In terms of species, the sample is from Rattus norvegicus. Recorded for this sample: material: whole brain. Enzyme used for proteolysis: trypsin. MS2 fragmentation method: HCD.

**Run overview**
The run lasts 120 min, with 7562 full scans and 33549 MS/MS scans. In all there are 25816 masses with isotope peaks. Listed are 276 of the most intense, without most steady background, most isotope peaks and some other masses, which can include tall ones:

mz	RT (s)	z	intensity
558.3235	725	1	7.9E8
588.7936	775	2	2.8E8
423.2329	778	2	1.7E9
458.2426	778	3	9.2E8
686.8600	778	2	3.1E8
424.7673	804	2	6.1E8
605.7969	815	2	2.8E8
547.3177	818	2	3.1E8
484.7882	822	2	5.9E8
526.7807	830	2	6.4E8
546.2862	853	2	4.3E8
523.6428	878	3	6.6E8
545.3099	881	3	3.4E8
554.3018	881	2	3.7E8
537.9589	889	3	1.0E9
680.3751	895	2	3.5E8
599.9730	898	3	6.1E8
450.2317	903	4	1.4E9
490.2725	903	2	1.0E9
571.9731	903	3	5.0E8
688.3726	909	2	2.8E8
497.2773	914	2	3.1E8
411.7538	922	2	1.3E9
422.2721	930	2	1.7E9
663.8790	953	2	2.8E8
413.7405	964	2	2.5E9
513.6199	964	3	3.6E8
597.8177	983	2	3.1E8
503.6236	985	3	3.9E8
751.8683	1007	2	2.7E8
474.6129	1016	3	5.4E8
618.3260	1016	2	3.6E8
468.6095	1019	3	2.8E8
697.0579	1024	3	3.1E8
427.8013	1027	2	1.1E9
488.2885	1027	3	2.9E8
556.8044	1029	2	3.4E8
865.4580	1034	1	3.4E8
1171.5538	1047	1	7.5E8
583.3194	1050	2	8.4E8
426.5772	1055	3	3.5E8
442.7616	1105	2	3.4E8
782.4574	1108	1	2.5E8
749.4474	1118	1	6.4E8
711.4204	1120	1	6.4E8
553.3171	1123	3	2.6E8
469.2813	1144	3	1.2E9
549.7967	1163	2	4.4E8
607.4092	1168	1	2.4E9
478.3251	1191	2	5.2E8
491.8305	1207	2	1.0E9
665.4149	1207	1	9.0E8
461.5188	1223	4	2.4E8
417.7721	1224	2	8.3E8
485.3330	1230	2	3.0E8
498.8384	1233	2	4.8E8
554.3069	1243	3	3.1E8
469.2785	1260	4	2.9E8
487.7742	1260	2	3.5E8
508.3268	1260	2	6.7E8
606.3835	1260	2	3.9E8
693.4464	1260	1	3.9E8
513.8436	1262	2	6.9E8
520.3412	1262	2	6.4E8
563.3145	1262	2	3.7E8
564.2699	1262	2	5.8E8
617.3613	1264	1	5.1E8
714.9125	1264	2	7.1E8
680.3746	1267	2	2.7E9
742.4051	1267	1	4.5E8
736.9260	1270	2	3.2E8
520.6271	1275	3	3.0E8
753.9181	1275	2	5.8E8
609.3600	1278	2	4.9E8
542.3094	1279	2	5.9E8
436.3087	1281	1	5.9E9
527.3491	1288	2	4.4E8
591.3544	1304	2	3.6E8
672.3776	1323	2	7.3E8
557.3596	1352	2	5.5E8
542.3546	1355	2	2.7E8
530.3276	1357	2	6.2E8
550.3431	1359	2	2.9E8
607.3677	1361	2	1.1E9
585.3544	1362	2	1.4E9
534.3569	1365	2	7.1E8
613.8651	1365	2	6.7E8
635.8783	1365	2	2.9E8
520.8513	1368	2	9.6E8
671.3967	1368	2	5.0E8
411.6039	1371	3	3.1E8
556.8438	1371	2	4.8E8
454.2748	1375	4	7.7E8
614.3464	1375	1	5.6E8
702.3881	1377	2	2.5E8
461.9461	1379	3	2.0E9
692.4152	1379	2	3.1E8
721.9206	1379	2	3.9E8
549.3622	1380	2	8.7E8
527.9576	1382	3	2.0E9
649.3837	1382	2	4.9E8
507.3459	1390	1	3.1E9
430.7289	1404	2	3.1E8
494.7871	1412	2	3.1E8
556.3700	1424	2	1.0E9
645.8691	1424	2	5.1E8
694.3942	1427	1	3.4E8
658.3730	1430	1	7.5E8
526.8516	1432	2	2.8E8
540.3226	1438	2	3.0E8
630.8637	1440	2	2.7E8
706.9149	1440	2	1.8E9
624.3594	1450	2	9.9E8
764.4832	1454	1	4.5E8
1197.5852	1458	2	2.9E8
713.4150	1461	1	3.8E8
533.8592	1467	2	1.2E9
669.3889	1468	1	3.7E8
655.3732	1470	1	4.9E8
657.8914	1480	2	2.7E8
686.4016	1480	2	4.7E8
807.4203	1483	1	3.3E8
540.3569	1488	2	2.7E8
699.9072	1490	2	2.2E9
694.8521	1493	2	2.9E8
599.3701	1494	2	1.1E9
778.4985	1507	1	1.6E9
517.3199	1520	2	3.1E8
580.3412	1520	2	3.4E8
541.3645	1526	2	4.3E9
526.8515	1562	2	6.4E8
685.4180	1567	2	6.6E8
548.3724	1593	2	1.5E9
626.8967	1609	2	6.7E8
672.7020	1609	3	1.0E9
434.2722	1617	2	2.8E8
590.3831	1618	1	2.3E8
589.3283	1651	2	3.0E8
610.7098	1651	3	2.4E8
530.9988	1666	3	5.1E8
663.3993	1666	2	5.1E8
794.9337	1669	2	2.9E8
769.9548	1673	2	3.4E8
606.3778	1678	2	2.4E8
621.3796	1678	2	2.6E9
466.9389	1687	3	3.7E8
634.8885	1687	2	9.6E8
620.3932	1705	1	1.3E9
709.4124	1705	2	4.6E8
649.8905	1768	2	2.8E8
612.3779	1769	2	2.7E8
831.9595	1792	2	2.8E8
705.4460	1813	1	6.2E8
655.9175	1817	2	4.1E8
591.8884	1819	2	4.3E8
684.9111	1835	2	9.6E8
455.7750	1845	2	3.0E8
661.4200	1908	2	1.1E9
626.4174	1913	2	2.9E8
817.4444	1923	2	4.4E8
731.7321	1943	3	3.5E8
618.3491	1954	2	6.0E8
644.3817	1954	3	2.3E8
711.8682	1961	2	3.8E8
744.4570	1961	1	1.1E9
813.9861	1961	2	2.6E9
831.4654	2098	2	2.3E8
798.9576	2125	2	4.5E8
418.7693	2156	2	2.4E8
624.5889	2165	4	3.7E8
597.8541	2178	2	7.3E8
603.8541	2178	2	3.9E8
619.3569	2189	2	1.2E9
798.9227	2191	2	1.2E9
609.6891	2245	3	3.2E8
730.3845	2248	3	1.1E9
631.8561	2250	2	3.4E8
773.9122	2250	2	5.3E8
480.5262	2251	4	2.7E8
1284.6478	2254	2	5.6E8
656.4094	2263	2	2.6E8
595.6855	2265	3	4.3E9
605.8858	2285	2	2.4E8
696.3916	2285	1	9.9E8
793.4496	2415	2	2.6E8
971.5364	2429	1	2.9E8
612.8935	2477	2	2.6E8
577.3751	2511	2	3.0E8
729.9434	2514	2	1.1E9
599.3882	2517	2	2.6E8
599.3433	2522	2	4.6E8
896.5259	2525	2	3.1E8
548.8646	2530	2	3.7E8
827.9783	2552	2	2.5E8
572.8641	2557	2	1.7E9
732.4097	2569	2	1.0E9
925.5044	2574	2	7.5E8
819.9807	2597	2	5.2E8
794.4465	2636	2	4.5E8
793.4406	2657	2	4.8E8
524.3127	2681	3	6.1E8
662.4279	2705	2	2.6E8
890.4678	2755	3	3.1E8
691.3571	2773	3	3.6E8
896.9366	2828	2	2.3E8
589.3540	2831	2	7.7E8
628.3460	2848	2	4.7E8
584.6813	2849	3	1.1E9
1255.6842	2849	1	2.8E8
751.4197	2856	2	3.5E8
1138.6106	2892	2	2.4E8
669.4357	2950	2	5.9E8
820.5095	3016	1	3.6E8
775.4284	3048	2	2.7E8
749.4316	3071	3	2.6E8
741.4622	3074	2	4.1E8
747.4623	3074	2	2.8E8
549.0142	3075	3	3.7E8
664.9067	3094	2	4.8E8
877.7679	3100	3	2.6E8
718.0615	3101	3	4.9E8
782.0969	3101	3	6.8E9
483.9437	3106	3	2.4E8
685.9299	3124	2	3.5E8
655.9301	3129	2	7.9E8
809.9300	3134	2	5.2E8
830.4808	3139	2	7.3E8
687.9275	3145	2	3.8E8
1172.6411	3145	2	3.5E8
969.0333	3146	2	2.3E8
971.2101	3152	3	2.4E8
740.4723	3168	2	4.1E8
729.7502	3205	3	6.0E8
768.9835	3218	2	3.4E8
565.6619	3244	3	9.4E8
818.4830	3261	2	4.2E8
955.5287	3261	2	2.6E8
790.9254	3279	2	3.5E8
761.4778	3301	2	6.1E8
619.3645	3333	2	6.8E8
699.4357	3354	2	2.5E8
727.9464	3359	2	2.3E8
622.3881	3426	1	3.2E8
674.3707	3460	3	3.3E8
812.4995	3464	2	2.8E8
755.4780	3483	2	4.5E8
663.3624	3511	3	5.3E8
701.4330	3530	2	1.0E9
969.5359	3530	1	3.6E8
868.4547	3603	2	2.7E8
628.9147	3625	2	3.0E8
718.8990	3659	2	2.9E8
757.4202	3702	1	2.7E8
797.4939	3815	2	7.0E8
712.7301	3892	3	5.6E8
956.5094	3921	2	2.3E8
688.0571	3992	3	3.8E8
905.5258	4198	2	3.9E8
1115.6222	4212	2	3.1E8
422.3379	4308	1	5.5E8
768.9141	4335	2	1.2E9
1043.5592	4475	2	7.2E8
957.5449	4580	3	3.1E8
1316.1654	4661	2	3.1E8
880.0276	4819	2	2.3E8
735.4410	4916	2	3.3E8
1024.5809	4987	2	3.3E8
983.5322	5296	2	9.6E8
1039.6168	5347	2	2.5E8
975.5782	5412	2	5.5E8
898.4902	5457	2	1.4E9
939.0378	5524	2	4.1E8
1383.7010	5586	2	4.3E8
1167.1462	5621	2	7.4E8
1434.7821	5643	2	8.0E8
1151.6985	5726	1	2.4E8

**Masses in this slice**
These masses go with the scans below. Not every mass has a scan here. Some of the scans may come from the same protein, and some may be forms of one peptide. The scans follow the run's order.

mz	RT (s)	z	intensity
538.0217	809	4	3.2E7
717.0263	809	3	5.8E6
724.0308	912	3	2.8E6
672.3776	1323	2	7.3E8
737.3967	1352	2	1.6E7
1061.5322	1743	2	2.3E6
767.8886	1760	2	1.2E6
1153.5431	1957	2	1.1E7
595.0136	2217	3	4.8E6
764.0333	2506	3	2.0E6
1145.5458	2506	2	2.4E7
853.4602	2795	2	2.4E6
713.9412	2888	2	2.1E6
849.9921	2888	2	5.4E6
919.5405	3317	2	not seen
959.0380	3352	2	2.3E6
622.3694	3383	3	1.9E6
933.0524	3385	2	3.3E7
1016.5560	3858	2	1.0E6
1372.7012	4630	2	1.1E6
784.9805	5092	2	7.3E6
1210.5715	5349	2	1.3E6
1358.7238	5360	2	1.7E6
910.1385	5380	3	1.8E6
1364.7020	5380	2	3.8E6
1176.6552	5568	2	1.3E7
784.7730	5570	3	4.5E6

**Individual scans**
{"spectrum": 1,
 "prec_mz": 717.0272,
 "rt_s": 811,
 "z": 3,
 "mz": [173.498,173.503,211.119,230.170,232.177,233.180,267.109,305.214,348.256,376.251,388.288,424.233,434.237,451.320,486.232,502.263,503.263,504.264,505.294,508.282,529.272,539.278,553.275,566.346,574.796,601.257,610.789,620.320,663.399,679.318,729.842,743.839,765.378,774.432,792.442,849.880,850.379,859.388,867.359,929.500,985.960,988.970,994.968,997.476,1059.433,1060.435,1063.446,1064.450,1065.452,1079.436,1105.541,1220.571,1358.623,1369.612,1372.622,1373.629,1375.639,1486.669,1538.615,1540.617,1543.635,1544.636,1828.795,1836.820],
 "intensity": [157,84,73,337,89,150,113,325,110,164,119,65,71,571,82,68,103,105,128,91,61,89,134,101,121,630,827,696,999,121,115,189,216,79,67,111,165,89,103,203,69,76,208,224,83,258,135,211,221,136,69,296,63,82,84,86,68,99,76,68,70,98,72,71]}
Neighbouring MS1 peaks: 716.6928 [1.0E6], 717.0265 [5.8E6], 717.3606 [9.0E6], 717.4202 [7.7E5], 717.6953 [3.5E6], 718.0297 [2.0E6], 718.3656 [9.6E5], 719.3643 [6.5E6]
Peak labels:
267.109: int. HE
305.214: cleaved tag
348.256: a1
376.251: b1
424.233: b5^2
451.320: y1
486.232: int. AREE
505.294: b2
553.275: b7^2
566.346: y2
610.789: b8^2
620.320: b3
663.399: y3
679.318: b9^2
743.839: b10^2
765.378: y10^2
774.432: y4-H2O
792.442: y4
849.880: b12^2
850.379: b12^2 M+1
929.500: y5
1105.541: b7
1220.571: b8
1486.669: b10
Ranking:
  [TMTpro]-AEDAREEDHEPDK[TMTpro], probability 0.99

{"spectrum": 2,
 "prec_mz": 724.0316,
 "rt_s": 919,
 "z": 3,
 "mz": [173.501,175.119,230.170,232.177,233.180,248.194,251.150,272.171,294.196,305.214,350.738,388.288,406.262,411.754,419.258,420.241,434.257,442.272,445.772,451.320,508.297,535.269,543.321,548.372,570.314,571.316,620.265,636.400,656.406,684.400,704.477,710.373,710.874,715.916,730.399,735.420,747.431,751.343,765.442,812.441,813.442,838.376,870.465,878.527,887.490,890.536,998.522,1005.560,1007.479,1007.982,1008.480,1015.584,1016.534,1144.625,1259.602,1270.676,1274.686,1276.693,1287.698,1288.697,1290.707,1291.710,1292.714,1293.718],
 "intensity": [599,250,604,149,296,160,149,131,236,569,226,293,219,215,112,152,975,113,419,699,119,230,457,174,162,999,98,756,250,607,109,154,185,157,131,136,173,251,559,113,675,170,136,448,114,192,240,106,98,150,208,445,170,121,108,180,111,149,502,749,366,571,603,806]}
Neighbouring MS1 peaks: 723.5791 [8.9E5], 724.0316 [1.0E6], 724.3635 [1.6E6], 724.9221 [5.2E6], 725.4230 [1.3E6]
Peak labels:
175.119: y1
272.171: y2
305.214: cleaved tag
420.241: b1
445.772: y5^2
535.269: b2
704.477: y3
710.373: y10^2
710.874: y10^2 M+1
751.343: b4
838.376: b5
890.536: y5
1005.560: y6
Ranking:
  [TMTpro]-DDTDSPTEDGEK[TMTpro]PR, probability 0.90
Apparently also in the isolation window: [TMTpro]-EHLEGQK[TMTpro] (2+, m/z 724.92): y1 451.320, b2 571.316, y3 636.400, b3 684.400, y4 765.442, b4 813.442, b5 870.465, y5 878.527, b6 998.522, y6 1015.584

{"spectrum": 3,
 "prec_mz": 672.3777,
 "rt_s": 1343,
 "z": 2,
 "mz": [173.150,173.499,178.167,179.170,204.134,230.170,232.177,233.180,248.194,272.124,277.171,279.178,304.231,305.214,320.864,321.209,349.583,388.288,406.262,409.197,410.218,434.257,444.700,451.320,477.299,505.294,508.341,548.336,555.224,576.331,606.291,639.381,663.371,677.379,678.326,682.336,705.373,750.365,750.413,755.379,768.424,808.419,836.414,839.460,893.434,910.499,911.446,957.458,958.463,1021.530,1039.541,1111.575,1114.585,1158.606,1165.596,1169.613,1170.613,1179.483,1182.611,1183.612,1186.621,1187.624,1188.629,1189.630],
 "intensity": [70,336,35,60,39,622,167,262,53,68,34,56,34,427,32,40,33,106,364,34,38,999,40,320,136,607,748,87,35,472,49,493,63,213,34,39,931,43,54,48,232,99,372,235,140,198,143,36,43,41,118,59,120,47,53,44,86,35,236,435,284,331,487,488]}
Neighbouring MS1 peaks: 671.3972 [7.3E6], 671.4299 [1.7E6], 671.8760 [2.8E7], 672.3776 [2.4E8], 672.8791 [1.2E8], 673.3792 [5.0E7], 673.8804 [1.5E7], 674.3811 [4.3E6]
Peak labels:
272.124: int. AAE
305.214: cleaved tag
406.262: a1
434.257: b1
451.320: y1
477.299: a2
505.294: b2
508.341: y2
548.336: a3
576.331: b3
639.381: y3
663.371: precursor-H2O^2
677.379: a4
705.373: b4
750.413: y4-H2O
768.424: y4
808.419: a5
836.414: b5
839.460: y5
893.434: b6
910.499: y6
Ranking:
  [TMTpro]-EAAEMGK[TMTpro], probability 0.99

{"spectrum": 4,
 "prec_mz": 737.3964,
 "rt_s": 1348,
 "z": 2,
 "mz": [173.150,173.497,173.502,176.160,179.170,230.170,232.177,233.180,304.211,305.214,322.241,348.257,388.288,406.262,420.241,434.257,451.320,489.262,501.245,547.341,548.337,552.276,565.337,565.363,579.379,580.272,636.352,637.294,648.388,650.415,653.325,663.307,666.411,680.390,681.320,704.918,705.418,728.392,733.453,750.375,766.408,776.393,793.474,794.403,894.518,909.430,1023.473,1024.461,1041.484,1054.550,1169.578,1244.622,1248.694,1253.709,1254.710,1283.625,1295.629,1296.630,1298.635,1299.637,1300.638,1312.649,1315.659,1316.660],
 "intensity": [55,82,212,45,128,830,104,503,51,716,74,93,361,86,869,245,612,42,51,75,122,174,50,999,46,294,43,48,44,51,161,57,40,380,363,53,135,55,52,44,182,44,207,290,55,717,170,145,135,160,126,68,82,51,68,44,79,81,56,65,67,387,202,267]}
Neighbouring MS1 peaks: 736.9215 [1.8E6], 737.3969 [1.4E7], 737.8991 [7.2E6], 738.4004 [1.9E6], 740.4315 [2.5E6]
Peak labels:
305.214: cleaved tag
420.241: b1
451.320: y1
548.337: y2-NH3
552.276: a2
565.363: y2
580.272: b2
653.325: a3
663.307: b3-H2O
680.390: y3
681.320: b3
728.392: precursor-H2O^2
766.408: a4
776.393: b4-H2O
793.474: y4
794.403: b4
894.518: y5
909.430: b5
1023.473: b6
1054.550: y6
Ranking:
  [TMTpro]-DC[Carbamidomethyl]TLDNK[TMTpro], probability 0.99

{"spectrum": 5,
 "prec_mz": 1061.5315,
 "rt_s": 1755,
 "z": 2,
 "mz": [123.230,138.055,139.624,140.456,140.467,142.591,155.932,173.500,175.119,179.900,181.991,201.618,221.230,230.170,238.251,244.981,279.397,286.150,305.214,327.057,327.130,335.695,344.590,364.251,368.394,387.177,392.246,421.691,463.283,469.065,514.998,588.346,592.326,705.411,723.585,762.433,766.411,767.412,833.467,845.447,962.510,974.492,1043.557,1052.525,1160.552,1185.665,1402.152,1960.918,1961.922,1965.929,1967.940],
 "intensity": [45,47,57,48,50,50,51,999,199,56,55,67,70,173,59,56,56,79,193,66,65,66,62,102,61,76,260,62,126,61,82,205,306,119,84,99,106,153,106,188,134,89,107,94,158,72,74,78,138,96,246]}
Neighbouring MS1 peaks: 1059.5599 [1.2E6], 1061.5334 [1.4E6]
Peak labels:
175.119: y1
286.150: y2-NH3
305.214: cleaved tag
364.251: a1
392.246: b1
463.283: b2
588.346: y5
592.326: b3
705.411: b4
762.433: b5
833.467: b6
845.447: y7
962.510: b7
974.492: y8
1052.525: precursor-H2O^2
1160.552: y10
Ranking:
  [TMTpro]-SAELGAEGEEQESVVQR, probability 0.99

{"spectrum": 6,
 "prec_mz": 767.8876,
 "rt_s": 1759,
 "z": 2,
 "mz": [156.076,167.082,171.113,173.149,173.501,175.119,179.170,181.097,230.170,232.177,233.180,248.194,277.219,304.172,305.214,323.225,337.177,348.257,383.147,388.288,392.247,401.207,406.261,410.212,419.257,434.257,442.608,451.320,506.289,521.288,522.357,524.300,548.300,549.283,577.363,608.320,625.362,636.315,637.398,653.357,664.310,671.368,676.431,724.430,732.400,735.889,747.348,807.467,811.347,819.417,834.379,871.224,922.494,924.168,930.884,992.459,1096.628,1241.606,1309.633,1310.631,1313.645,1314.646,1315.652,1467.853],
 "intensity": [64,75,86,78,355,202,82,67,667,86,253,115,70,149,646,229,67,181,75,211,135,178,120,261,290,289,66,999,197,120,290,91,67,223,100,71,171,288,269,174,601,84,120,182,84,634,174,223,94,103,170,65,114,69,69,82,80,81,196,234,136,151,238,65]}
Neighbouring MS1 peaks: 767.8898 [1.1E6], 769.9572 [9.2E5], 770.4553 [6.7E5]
Peak labels:
305.214: cleaved tag
406.261: a1
434.257: b1
451.320: y1
521.288: a2
549.283: b2
636.315: a3
637.398: y2
664.310: b3
724.430: y3
735.889: precursor-CH4SO^2
747.348: b4-CH4SO
807.467: y4-CH4SO
811.347: b4
834.379: b5-CH4SO
922.494: y5-CH4SO
Ranking:
  [TMTpro]-EDDM[Oxidation]SWK[TMTpro], probability 0.99

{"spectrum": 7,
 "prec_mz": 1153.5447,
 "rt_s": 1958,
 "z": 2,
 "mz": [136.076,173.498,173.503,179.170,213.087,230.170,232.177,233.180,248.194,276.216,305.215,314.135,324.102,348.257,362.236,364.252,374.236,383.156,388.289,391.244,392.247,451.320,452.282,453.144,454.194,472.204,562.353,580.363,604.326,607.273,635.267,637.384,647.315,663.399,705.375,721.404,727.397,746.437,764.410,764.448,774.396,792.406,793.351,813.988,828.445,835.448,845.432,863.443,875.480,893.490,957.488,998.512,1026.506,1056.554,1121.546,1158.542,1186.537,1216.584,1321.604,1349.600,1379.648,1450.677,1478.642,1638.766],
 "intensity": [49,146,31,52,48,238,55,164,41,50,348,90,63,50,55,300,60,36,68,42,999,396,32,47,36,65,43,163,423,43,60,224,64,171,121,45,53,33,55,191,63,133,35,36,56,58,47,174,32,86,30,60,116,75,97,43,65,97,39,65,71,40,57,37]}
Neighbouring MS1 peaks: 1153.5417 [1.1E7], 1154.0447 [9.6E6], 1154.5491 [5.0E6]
Peak labels:
136.076: imm Y
213.087: int. PD
305.215: cleaved tag
314.135: int. PDT
324.102: int. YC[Carbamidomethyl]
364.252: a1
392.247: b1
451.320: y1
453.144: int. C[Carbamidomethyl]YE
472.204: int. PDTSA
562.353: y2-H2O
580.363: y2
604.326: b3
635.267: int. PDTSAY
663.399: y3-CH4SO
705.375: b4
727.397: y3
764.410: a5
764.448: y4-CH4SO
774.396: b5-H2O
792.406: b5
828.445: y4
835.448: a6
845.432: b6-H2O
863.443: b6
893.490: y5-CH4SO
957.488: y5
998.512: a7
1026.506: b7
1056.554: y6-CH4SO
1121.546: precursor-CH4SO^2
1158.542: a8
1186.537: b8
1216.584: y7-CH4SO
1321.604: a9
1349.600: b9
1379.648: y8-CH4SO
1450.677: y9-CH4SO
1478.642: b10
1638.766: y11-CH4SO
Ranking:
  [TMTpro]-SPDTSAYC[Carbamidomethyl]YETM[Oxidation]EK[TMTpro], probability 0.99

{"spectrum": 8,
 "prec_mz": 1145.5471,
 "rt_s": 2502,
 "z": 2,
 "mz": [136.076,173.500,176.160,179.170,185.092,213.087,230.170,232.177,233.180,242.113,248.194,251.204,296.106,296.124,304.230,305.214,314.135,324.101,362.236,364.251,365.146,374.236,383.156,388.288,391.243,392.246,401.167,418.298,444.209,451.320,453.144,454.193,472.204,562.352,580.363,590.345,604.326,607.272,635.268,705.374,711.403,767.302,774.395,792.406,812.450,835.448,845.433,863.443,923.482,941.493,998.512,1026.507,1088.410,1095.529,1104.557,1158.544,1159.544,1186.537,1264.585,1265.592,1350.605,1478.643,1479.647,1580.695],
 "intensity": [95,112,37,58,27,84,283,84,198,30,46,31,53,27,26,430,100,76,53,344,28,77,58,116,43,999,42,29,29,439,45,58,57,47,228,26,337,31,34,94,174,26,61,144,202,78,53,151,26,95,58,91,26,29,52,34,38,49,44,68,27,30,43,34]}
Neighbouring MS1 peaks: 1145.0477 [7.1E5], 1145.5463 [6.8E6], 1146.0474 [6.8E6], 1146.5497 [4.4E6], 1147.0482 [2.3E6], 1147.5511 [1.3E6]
Against scan 7, the neutral mass is about 16.00 Da lighter. Shared peaks include that scan's b4, b5, b6, b7, b8, b10, y1 and y2. Shifted by that mass: that scan's y3 to 711.403, y4 to 812.450, y5 to 941.493.
Peak labels:
136.076: imm Y
185.092: int. PD-CO
213.087: int. PD
296.106: int. YC[Carbamidomethyl]-CO
296.124: int. PDT-H2O
305.214: cleaved tag
314.135: int. PDT
324.101: int. YC[Carbamidomethyl]
364.251: a1
392.246: b1
401.167: int. PDTS
451.320: y1
453.144: int. C[Carbamidomethyl]YE
472.204: int. PDTSA
562.352: y2-H2O
580.363: y2
604.326: b3
635.268: int. PDTSAY
705.374: b4
711.403: y3
774.395: b5-H2O
792.406: b5
812.450: y4
835.448: a6
845.433: b6-H2O
863.443: b6
923.482: y5-H2O
941.493: y5
998.512: a7
1026.507: b7
1104.557: y6
1158.544: a8
1159.544: a8 M+1
1186.537: b8
1264.585: y7
1265.592: y7 M+1
1478.643: b10
1479.647: b10 M+1
Ranking:
  [TMTpro]-SPDTSAYC[Carbamidomethyl]YETMEK[TMTpro], probability 0.99

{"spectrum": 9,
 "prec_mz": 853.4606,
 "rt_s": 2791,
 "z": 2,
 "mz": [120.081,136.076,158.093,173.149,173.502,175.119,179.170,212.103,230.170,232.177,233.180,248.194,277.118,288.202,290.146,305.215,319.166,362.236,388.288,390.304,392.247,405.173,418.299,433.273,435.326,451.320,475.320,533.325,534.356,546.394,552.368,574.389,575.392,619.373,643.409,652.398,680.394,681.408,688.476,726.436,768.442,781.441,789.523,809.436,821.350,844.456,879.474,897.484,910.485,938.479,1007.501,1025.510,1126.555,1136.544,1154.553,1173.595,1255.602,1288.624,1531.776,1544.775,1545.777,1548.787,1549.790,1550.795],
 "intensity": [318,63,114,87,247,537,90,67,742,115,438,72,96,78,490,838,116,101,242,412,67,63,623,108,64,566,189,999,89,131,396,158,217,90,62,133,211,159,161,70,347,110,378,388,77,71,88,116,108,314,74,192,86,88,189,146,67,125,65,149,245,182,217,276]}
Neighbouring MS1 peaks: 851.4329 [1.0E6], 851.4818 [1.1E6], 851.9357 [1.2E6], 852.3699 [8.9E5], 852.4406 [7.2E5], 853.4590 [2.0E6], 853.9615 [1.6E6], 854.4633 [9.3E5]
Peak labels:
120.081: imm F
277.118: int. FE
305.215: cleaved tag
390.304: a1
418.299: b1
451.320: y1
533.325: b2
534.356: y2-H2O
552.368: y2
652.398: a3
680.394: b3
681.408: y3
768.442: y4
781.441: a4
809.436: b4
844.456: precursor-H2O^2
879.474: y5-H2O
897.484: y5
910.485: a5
938.479: b5
1007.501: b6-H2O
1025.510: b6
1126.555: a7
1136.544: b7-H2O
1154.553: b7
1173.595: y7
1255.602: b8
1288.624: y8
Ranking:
  [TMTpro]-LDFEESETK[TMTpro], probability 0.99

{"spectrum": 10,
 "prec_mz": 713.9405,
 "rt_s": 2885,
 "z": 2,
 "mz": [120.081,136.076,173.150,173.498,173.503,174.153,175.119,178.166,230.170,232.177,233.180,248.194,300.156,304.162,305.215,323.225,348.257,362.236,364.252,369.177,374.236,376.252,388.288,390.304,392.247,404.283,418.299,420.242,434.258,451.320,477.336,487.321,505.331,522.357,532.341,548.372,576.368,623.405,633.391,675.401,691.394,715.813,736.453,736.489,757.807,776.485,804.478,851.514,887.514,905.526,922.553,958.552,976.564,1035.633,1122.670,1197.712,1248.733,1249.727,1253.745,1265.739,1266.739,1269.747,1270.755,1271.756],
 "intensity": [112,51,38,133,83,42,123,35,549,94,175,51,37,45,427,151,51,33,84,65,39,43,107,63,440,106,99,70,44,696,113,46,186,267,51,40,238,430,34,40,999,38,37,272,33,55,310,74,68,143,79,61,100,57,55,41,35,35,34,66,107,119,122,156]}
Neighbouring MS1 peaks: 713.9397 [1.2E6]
Peak labels:
300.156: int. LAD
305.215: cleaved tag
364.252: a1
392.247: b1
451.320: y1
477.336: a2
487.321: b2-H2O
505.331: b2
522.357: y2
548.372: a3
576.368: b3
623.405: y3
691.394: b4
736.489: y4
776.485: a5
804.478: b5
851.514: y5
887.514: b6-H2O
905.526: b6
922.553: y6
958.552: b7-H2O
976.564: b7
1035.633: y7
Ranking:
  [TMTpro]-SLADITAK[TMTpro], probability 0.99

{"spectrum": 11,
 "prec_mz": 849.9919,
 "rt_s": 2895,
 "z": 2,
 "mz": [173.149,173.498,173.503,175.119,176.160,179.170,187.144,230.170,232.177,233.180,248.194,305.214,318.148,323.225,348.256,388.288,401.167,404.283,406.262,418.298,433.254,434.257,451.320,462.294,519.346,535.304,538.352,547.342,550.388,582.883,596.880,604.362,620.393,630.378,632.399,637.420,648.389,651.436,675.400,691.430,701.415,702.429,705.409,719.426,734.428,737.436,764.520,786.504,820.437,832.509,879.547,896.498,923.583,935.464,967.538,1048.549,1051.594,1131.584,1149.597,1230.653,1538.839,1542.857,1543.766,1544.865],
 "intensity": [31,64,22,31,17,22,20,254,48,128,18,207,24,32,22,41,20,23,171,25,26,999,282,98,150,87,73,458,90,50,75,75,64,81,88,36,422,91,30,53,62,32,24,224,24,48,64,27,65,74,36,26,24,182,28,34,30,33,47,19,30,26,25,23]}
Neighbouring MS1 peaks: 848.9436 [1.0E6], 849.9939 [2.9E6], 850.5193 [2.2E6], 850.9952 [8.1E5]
Peak labels:
305.214: cleaved tag
401.167: int. LGDD
406.262: a1
434.257: b1
451.320: y1
535.304: b2
550.388: y2
620.393: a3
630.378: b3-H2O
648.389: b3
651.436: y3
705.409: b4
764.520: y4
820.437: b5
879.547: y5
935.464: b6
1048.549: b7
1051.594: y7
1131.584: b8-H2O
1149.597: b8
1230.653: b9-H2O
Ranking:
  [TMTpro]-ETLGDDITVK[TMTpro], probability 0.99

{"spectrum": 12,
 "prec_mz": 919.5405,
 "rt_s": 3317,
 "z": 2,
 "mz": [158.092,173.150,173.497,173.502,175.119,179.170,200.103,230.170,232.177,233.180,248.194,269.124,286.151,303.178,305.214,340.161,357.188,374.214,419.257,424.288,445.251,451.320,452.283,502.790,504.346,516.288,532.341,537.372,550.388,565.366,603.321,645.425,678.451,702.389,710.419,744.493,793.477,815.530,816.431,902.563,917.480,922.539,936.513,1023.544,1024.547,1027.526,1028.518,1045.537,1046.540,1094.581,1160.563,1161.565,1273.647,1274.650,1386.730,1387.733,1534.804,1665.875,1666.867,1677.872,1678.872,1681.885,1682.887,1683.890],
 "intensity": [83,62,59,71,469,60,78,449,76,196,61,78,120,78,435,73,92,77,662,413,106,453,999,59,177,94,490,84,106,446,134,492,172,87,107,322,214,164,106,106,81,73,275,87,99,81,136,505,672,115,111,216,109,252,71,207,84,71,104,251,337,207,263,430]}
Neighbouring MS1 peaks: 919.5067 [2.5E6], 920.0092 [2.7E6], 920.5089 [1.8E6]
Peak labels:
305.214: cleaved tag
419.257: b1
451.320: y1
504.346: a2
532.341: b2
550.388: y2
645.425: b3
710.419: y3
744.493: b4
815.530: b5
902.563: b6
936.513: y5
1023.544: y6
1024.547: y6 M+1
1094.581: y7
Ranking:
  [TMTpro]-NILVASPEC[Carbamidomethyl]VK[TMTpro], probability 0.99

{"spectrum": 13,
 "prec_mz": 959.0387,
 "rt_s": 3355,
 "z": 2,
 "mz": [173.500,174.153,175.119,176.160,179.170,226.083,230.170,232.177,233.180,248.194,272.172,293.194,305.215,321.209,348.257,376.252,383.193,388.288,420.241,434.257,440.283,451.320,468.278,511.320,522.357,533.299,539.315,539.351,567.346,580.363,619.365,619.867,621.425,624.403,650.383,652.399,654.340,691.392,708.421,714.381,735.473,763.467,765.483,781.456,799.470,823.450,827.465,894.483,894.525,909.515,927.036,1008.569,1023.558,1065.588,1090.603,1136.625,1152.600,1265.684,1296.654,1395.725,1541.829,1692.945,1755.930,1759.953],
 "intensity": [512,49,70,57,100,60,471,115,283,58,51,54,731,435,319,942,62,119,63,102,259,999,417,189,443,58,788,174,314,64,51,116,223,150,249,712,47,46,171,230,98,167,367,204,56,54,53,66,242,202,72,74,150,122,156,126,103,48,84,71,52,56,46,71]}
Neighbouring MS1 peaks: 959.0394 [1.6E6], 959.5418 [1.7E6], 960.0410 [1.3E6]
Peak labels:
305.215: cleaved tag
348.257: a1
376.252: b1
451.320: y1
511.320: a2
522.357: y2
539.315: b2
621.425: y3
624.403: a3
652.399: b3
765.483: b4
781.456: y4
894.525: b5
909.515: y6
1008.569: b6
1023.558: y7
1065.588: b7
1136.625: b8
1152.600: y8
1265.684: y9
1296.654: b9
1395.725: b10
1541.829: y11
Ranking:
  [TMTpro]-AYLLENGAC[Carbamidomethyl]VAK[TMTpro], probability 0.99

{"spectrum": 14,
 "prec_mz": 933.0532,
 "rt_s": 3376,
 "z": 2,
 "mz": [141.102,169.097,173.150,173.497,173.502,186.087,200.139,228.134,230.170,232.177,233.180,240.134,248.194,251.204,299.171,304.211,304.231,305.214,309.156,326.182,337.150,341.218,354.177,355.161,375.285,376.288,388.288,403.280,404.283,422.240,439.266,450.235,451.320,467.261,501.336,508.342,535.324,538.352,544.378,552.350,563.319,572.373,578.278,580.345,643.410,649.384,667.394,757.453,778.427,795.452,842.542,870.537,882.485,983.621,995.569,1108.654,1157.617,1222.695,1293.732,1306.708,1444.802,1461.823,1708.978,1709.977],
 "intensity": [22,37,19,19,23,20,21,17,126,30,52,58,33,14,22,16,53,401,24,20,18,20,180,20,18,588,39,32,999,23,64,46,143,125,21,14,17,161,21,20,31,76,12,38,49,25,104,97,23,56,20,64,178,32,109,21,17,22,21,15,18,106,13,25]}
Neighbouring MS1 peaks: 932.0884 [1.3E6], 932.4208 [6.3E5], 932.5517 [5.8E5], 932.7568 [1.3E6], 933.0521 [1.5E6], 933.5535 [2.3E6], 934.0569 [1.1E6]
Peak labels:
141.102: int. PA-CO
169.097: int. PA
186.087: int. AN
200.139: int. NI-CO
228.134: int. NI
240.134: int. PAA
299.171: int. ANI
305.214: cleaved tag
341.218: int. NIL
354.177: int. PAAN
376.288: a1
404.283: b1
451.320: y1
467.261: int. PAANI
501.336: b2
538.352: y2
544.378: a3
572.373: b3
580.345: int. PAANIL
643.410: b4
649.384: y3-H2O
667.394: y3
757.453: b5
778.427: y4-NH3
795.452: y4
842.542: a6
870.537: b6
882.485: y5
983.621: b7
995.569: y6
1108.654: y7
1222.695: y8
1293.732: y9
1444.802: y11-NH3
1461.823: y11
Ranking:
  [TMTpro]-VPAANILSQESK[TMTpro], probability 0.99

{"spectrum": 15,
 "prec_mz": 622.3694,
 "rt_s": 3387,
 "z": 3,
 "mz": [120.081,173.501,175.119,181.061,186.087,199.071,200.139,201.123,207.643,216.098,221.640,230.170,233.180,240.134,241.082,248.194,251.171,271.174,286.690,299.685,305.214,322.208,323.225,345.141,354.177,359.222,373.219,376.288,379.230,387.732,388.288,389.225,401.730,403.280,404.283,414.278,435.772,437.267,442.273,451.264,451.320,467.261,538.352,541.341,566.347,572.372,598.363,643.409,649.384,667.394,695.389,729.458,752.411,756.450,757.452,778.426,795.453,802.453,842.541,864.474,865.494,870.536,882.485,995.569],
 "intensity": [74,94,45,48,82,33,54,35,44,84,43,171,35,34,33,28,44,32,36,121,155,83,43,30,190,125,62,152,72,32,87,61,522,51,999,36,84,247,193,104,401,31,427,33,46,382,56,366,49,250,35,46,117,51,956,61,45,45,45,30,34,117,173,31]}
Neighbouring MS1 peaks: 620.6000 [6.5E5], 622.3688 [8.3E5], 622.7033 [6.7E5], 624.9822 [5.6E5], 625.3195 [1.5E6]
The same neutral mass as scan 14, at another charge and at about the same time. Shared peaks include that scan's b5, b6, y1, y2, y3, y4, y5 and y6.
Peak labels:
186.087: int. AN
201.123: int. LS
216.098: int. SQ
240.134: int. PAA
305.214: cleaved tag
345.141: int. SQE
354.177: int. PAAN
376.288: a1
389.225: y4-H2O^2
404.283: b1
451.320: y1
467.261: int. PAANI
538.352: y2
572.372: b3
643.409: b4
649.384: y3-H2O
667.394: y3
729.458: a5
757.452: b5
778.426: y4-NH3
795.453: y4
842.541: a6
864.474: y5-H2O
870.536: b6
882.485: y5
995.569: y6
Ranking:
  [TMTpro]-VPAANILSQESK[TMTpro], probability 0.99

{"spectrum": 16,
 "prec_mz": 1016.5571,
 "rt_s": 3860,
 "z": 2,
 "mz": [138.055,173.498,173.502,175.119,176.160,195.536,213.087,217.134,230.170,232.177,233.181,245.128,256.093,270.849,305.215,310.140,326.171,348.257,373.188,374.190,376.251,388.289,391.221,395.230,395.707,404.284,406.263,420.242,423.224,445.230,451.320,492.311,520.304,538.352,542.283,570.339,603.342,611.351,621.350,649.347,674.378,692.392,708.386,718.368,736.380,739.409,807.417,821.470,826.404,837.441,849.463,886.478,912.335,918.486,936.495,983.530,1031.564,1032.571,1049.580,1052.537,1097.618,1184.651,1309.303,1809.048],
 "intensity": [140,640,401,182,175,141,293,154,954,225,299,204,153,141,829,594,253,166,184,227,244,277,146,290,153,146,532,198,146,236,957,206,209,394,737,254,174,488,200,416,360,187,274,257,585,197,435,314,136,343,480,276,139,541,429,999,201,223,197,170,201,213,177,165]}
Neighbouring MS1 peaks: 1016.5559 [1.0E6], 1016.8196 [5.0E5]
Peak labels:
305.215: cleaved tag
373.188: int. PFQ
406.263: b1
451.320: y1
492.311: a2
520.304: b2
611.351: y2
621.350: a3
649.347: b3
692.392: y9^2
708.386: a4
718.368: b4-H2O
736.380: b4
739.409: y3
821.470: a5
849.463: b5
886.478: y4
918.486: b6-H2O
936.495: b6
983.530: y5
1031.564: b7-H2O
1032.571: b7-H2O M+1
1049.580: b7
Ranking:
  [TMTpro]-TNESISLPFQC[Carbamidomethyl]K[TMTpro], probability 0.99

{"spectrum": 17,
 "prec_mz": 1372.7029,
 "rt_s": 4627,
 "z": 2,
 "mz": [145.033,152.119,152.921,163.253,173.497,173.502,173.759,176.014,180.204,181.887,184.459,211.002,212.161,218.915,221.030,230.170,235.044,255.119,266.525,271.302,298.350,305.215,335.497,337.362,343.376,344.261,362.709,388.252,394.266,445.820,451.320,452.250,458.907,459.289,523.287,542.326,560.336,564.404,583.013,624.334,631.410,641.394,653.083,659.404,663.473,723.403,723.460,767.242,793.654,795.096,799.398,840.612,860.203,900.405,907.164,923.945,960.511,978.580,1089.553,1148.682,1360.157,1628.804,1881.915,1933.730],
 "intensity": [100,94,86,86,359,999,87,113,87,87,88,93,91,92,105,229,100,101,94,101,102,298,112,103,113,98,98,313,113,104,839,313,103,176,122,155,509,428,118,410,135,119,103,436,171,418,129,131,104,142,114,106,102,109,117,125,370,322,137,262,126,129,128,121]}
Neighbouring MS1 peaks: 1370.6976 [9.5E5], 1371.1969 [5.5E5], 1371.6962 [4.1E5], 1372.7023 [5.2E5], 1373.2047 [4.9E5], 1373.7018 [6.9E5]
Peak labels:
305.215: cleaved tag
451.320: y1
452.250: b1
459.289: b2-CH4SO
523.287: b2
560.336: b3-CH4SO
564.404: y2
624.334: b3
659.404: b4-CH4SO
663.473: y3
723.403: b4
960.511: b6-CH4SO
978.580: y6
1089.553: b7-CH4SO
1148.682: y8
Ranking:
  [TMTpro]-M[Oxidation]ATVWDEAEQDGIGEEVLK[TMTpro], probability 0.99

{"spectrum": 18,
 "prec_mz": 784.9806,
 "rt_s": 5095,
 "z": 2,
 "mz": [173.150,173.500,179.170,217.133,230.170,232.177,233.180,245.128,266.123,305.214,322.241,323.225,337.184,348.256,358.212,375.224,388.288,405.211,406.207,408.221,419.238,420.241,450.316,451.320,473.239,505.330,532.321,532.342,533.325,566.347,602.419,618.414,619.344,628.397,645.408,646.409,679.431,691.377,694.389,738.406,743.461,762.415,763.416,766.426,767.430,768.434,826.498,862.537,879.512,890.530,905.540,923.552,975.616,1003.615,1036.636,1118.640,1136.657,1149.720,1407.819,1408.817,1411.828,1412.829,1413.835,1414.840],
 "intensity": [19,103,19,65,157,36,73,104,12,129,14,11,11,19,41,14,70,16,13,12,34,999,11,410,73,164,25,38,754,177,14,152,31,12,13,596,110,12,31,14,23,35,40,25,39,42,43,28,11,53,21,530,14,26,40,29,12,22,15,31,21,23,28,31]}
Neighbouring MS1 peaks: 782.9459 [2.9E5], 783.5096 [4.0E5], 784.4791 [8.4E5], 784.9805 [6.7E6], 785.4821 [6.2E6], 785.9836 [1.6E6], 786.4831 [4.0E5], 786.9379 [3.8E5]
Peak labels:
217.133: int. PF-CO
245.128: int. PF
305.214: cleaved tag
358.212: int. IPF
420.241: b1
451.320: y1
473.239: int. PFID
505.330: a2
533.325: b2
566.347: y2
618.414: a3
628.397: b3-H2O
646.409: b3
679.431: y3
743.461: b4
826.498: y4
862.537: a5
890.530: b5
905.540: y5-H2O
923.552: y5
975.616: a6
1003.615: b6
1036.636: y6
1118.640: b7
1149.720: y7
Ranking:
  [TMTpro]-DIIPFIDK[TMTpro], probability 0.99

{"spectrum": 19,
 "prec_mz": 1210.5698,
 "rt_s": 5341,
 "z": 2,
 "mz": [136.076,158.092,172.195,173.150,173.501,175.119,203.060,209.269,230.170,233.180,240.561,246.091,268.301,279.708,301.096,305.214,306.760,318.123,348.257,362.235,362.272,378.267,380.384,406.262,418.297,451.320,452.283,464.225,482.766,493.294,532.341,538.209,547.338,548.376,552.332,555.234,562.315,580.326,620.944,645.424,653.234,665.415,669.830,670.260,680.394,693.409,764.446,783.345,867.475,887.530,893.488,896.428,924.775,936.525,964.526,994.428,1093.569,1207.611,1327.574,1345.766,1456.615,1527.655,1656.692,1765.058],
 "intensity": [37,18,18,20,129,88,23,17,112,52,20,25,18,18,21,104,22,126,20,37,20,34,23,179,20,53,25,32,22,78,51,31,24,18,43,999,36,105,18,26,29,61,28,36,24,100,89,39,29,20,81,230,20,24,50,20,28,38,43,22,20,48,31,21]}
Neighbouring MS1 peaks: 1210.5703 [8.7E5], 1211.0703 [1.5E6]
Peak labels:
136.076: imm Y
158.092: y1-NH3
175.119: y1
246.091: int. NM
305.214: cleaved tag
318.123: y2-NH3
378.267: a1
406.262: b1
493.294: b2
538.209: y4-NH3
552.332: a3
555.234: y4
562.315: b3-H2O
580.326: b3
653.234: y5-NH3
665.415: a4
670.260: y5
693.409: b4
764.446: b5
783.345: y6
893.488: b6
896.428: y7
936.525: a7
964.526: b7
994.428: y8-NH3
1093.569: b8
1207.611: b9
1327.574: y11
1456.615: y12
1527.655: y13
1656.692: y14
Ranking:
  [TMTpro]-TSSLAEAENMADLIDGYC[Carbamidomethyl]R, probability 0.99

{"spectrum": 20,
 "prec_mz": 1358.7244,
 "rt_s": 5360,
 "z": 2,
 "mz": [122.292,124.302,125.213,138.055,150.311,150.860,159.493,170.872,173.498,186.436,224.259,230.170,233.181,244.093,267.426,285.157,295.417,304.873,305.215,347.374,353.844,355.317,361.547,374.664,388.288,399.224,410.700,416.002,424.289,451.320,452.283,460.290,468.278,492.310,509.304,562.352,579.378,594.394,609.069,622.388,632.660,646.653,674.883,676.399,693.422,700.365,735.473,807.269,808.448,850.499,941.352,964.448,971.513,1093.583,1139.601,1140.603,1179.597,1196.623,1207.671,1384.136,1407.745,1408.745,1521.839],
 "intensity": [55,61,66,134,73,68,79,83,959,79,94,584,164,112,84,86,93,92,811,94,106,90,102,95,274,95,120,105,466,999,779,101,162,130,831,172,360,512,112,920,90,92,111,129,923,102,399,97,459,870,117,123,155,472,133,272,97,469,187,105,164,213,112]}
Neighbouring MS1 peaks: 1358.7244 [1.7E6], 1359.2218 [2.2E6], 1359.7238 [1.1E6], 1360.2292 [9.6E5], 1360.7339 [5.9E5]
Peak labels:
244.093: int. DQ
285.157: int. NIG
305.215: cleaved tag
399.224: int. GLLD
424.289: a1
451.320: y1
452.283: b1
509.304: b2
562.352: y2-NH3
579.378: y2
594.394: a3
622.388: b3
676.399: y3-NH3
693.422: y3
735.473: b4
808.448: y4
850.499: b5
971.513: y5
1093.583: b7
1139.601: y7
1179.597: y8-NH3
1196.623: y8
1407.745: b10
1408.745: b10 M+1
Ranking:
  [TMTpro]-FGLLDQDLSNIGPAYDNQK[TMTpro], probability 0.99

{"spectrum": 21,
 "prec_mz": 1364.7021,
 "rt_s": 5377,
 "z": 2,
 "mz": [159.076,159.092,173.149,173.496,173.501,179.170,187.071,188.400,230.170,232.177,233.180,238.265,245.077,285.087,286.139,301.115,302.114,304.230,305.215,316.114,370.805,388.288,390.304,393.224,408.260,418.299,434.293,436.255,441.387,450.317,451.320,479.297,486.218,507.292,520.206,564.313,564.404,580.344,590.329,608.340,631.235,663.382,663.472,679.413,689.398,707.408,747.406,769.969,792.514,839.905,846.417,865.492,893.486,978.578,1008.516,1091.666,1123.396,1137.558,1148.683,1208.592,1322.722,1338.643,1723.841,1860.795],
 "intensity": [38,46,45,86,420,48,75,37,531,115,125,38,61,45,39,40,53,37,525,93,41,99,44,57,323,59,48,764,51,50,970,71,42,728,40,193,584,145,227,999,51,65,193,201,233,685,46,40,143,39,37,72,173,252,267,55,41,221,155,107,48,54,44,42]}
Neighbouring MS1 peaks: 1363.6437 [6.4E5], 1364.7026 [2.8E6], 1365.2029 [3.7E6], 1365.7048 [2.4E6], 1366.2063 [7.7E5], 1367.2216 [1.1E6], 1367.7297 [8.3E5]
Against scan 17, the neutral mass is about 16.00 Da lighter. The peaks in common include that scan's y1, y2, y3, y6 and y8. Moved by the same mass: scan 17's b1 to 436.255, b2 to 507.292, b3 to 608.340, b4 to 707.408.
Peak labels:
159.076: int. GE-CO
159.092: imm W
187.071: int. GE
245.077: int. DE
286.139: int. DGI
301.115: int. QDG
302.114: int. WD
305.215: cleaved tag
316.114: int. DEA
408.260: a1
434.293: y1-NH3
436.255: b1
451.320: y1
479.297: a2
507.292: b2
564.404: y2
580.344: a3
590.329: b3-H2O
608.340: b3
663.472: y3
679.413: a4
689.398: b4-H2O
707.408: b4
792.514: y4
865.492: a5
893.486: b5
978.578: y6
1008.516: b6
1091.666: y7
1137.558: b7
1148.683: y8
1208.592: b8
Ranking:
  [TMTpro]-MATVWDEAEQDGIGEEVLK[TMTpro], probability 0.99

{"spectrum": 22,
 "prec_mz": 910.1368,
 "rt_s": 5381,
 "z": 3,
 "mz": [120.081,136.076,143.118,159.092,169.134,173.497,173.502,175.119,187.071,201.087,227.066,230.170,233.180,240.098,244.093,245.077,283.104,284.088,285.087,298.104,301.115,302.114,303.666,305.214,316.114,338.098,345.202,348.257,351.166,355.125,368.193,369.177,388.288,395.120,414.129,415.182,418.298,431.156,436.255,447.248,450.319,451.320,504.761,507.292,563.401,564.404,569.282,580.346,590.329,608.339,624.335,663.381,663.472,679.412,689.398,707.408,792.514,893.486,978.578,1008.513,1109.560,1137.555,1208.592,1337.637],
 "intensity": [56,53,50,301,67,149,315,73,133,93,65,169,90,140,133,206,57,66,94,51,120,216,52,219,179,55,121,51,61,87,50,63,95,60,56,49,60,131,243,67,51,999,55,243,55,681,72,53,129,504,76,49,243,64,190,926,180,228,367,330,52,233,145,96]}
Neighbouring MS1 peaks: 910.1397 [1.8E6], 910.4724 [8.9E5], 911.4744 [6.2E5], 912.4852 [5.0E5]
Same neutral mass as scan 21, in a different charge state and at about the same time. The peaks in common include that scan's b6, b7, b8, y1, y2, y3, y4 and y6.
Peak labels:
159.092: imm W
187.071: int. GE
201.087: int. EA
227.066: int. DE-H2O
244.093: int. QD
245.077: int. DE
298.104: int. DEA-H2O
301.115: int. QDG
302.114: int. WD
305.214: cleaved tag
316.114: int. DEA
415.182: int. GEEV
431.156: int. WDE
436.255: b1
451.320: y1
507.292: b2
564.404: y2
580.346: a3
590.329: b3-H2O
608.339: b3
663.472: y3
679.412: a4
689.398: b4-H2O
707.408: b4
792.514: y4
893.486: b5
978.578: y6
1008.513: b6
1109.560: a7
1137.555: b7
1208.592: b8
1337.637: b9
Ranking:
  [TMTpro]-MATVWDEAEQDGIGEEVLK[TMTpro], probability 0.99

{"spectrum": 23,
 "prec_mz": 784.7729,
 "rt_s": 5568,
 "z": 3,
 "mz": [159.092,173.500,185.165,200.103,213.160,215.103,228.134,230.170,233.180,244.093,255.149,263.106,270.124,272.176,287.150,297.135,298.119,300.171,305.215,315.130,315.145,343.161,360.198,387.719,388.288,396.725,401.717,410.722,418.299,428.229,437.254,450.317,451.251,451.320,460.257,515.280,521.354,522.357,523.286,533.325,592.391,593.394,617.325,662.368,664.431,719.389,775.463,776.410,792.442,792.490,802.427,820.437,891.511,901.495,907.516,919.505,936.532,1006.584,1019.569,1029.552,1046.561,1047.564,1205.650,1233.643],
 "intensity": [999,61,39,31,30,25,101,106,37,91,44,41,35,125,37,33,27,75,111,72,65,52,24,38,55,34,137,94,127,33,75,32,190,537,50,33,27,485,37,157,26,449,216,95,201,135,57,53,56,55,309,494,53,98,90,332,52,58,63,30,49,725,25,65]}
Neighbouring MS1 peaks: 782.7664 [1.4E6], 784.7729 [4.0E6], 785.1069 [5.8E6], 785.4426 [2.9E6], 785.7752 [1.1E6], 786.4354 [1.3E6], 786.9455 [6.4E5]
Peak labels:
159.092: imm W
185.165: int. IV-CO
200.103: int. QA
213.160: int. IV
215.103: int. VD
228.134: int. VQ
244.093: int. DQ
272.176: int. WI-CO
287.150: int. QW-CO
300.171: int. WI
305.215: cleaved tag
315.130: int. DQA
315.145: int. QW
343.161: int. VDQ
418.299: b1
428.229: int. QWI
451.320: y1
522.357: y2
533.325: b2
593.394: y3
662.368: b3
664.431: y4
719.389: b4
775.463: y5-NH3
792.442: a5
792.490: y5
802.427: b5-H2O
820.437: b5
891.511: a6
901.495: b6-H2O
907.516: y6
919.505: b6
1006.584: y7
1019.569: a7
1029.552: b7-H2O
1047.564: b7
1205.650: a8
1233.643: b8
Ranking:
  [TMTpro]-LDEGTVQWIVDQAAAK[TMTpro], probability 0.99

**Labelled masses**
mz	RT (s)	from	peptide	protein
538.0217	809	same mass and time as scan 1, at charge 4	[TMTpro]-AEDAREEDHEPDK[TMTpro]	Map1b
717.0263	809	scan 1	[TMTpro]-AEDAREEDHEPDK[TMTpro]	Map1b
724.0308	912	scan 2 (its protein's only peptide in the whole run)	[TMTpro]-DDTDSPTEDGEK[TMTpro]PR	Mgrn1 (rests on one peptide)
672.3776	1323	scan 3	[TMTpro]-EAAEMGK[TMTpro]	Eef1a2 (or a close relative)
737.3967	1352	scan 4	[TMTpro]-DC[Carbamidomethyl]TLDNK[TMTpro]	Ptk2b
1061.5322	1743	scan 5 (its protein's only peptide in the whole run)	[TMTpro]-SAELGAEGEEQESVVQR	Gprasp2 (rests on one peptide)
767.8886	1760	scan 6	[TMTpro]-EDDM[Oxidation]SWK[TMTpro]	Babam1
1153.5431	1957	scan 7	[TMTpro]-SPDTSAYC[Carbamidomethyl]YETM[Oxidation]EK[TMTpro]	Map1b
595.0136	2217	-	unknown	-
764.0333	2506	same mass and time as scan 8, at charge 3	[TMTpro]-SPDTSAYC[Carbamidomethyl]YETMEK[TMTpro]	Map1b
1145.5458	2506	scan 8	[TMTpro]-SPDTSAYC[Carbamidomethyl]YETMEK[TMTpro]	Map1b
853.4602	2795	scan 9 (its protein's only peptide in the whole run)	[TMTpro]-LDFEESETK[TMTpro]	Brd8 (rests on one peptide)
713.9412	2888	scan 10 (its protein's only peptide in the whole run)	[TMTpro]-SLADITAK[TMTpro]	Myo16 (rests on one peptide)
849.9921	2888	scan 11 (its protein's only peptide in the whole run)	[TMTpro]-ETLGDDITVK[TMTpro]	Sppl2a (rests on one peptide)
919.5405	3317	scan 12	[TMTpro]-NILVASPEC[Carbamidomethyl]VK[TMTpro]	Ptk2b
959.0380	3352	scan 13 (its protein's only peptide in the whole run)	[TMTpro]-AYLLENGAC[Carbamidomethyl]VAK[TMTpro]	Rims3 (rests on one peptide)
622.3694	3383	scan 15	[TMTpro]-VPAANILSQESK[TMTpro]	Ivd
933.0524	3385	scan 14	[TMTpro]-VPAANILSQESK[TMTpro]	Ivd
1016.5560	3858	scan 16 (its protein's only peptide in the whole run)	[TMTpro]-TNESISLPFQC[Carbamidomethyl]K[TMTpro]	Garem1 (rests on one peptide)
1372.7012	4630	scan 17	[TMTpro]-M[Oxidation]ATVWDEAEQDGIGEEVLK[TMTpro]	Psmc3
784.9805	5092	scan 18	[TMTpro]-DIIPFIDK[TMTpro]	Ash2l
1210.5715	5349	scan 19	[TMTpro]-TSSLAEAENMADLIDGYC[Carbamidomethyl]R	Ptk2b
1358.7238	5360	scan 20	[TMTpro]-FGLLDQDLSNIGPAYDNQK[TMTpro]	Ash2l
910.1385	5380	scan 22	[TMTpro]-MATVWDEAEQDGIGEEVLK[TMTpro]	Psmc3
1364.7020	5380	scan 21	[TMTpro]-MATVWDEAEQDGIGEEVLK[TMTpro]	Psmc3
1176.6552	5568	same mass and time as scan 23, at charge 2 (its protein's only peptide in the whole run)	[TMTpro]-LDEGTVQWIVDQAAAK[TMTpro]	Sbf1 (rests on one peptide)
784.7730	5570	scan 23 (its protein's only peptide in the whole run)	[TMTpro]-LDEGTVQWIVDQAAAK[TMTpro]	Sbf1 (rests on one peptide)

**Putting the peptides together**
- Scans 1, 7 and 8: 2 peptides of Microtubule-associated protein 1B (Map1b, P15205). These scans cover residues 1020-1032 and 2027-2040 of its 2461 residues.
- Scans 4, 12 and 19: 3 peptides of Protein-tyrosine kinase 2-beta (Ptk2b, P70600). These scans cover residues 335-353, 462-468 and 554-564 of its 1009 residues.
- Scans 18 and 20: 2 peptides of ASH2 like histone lysine methyltransferase complex subunit (Ash2l, A0A0G2JT90). These scans cover residues 191-198 and 249-267 of its 629 residues.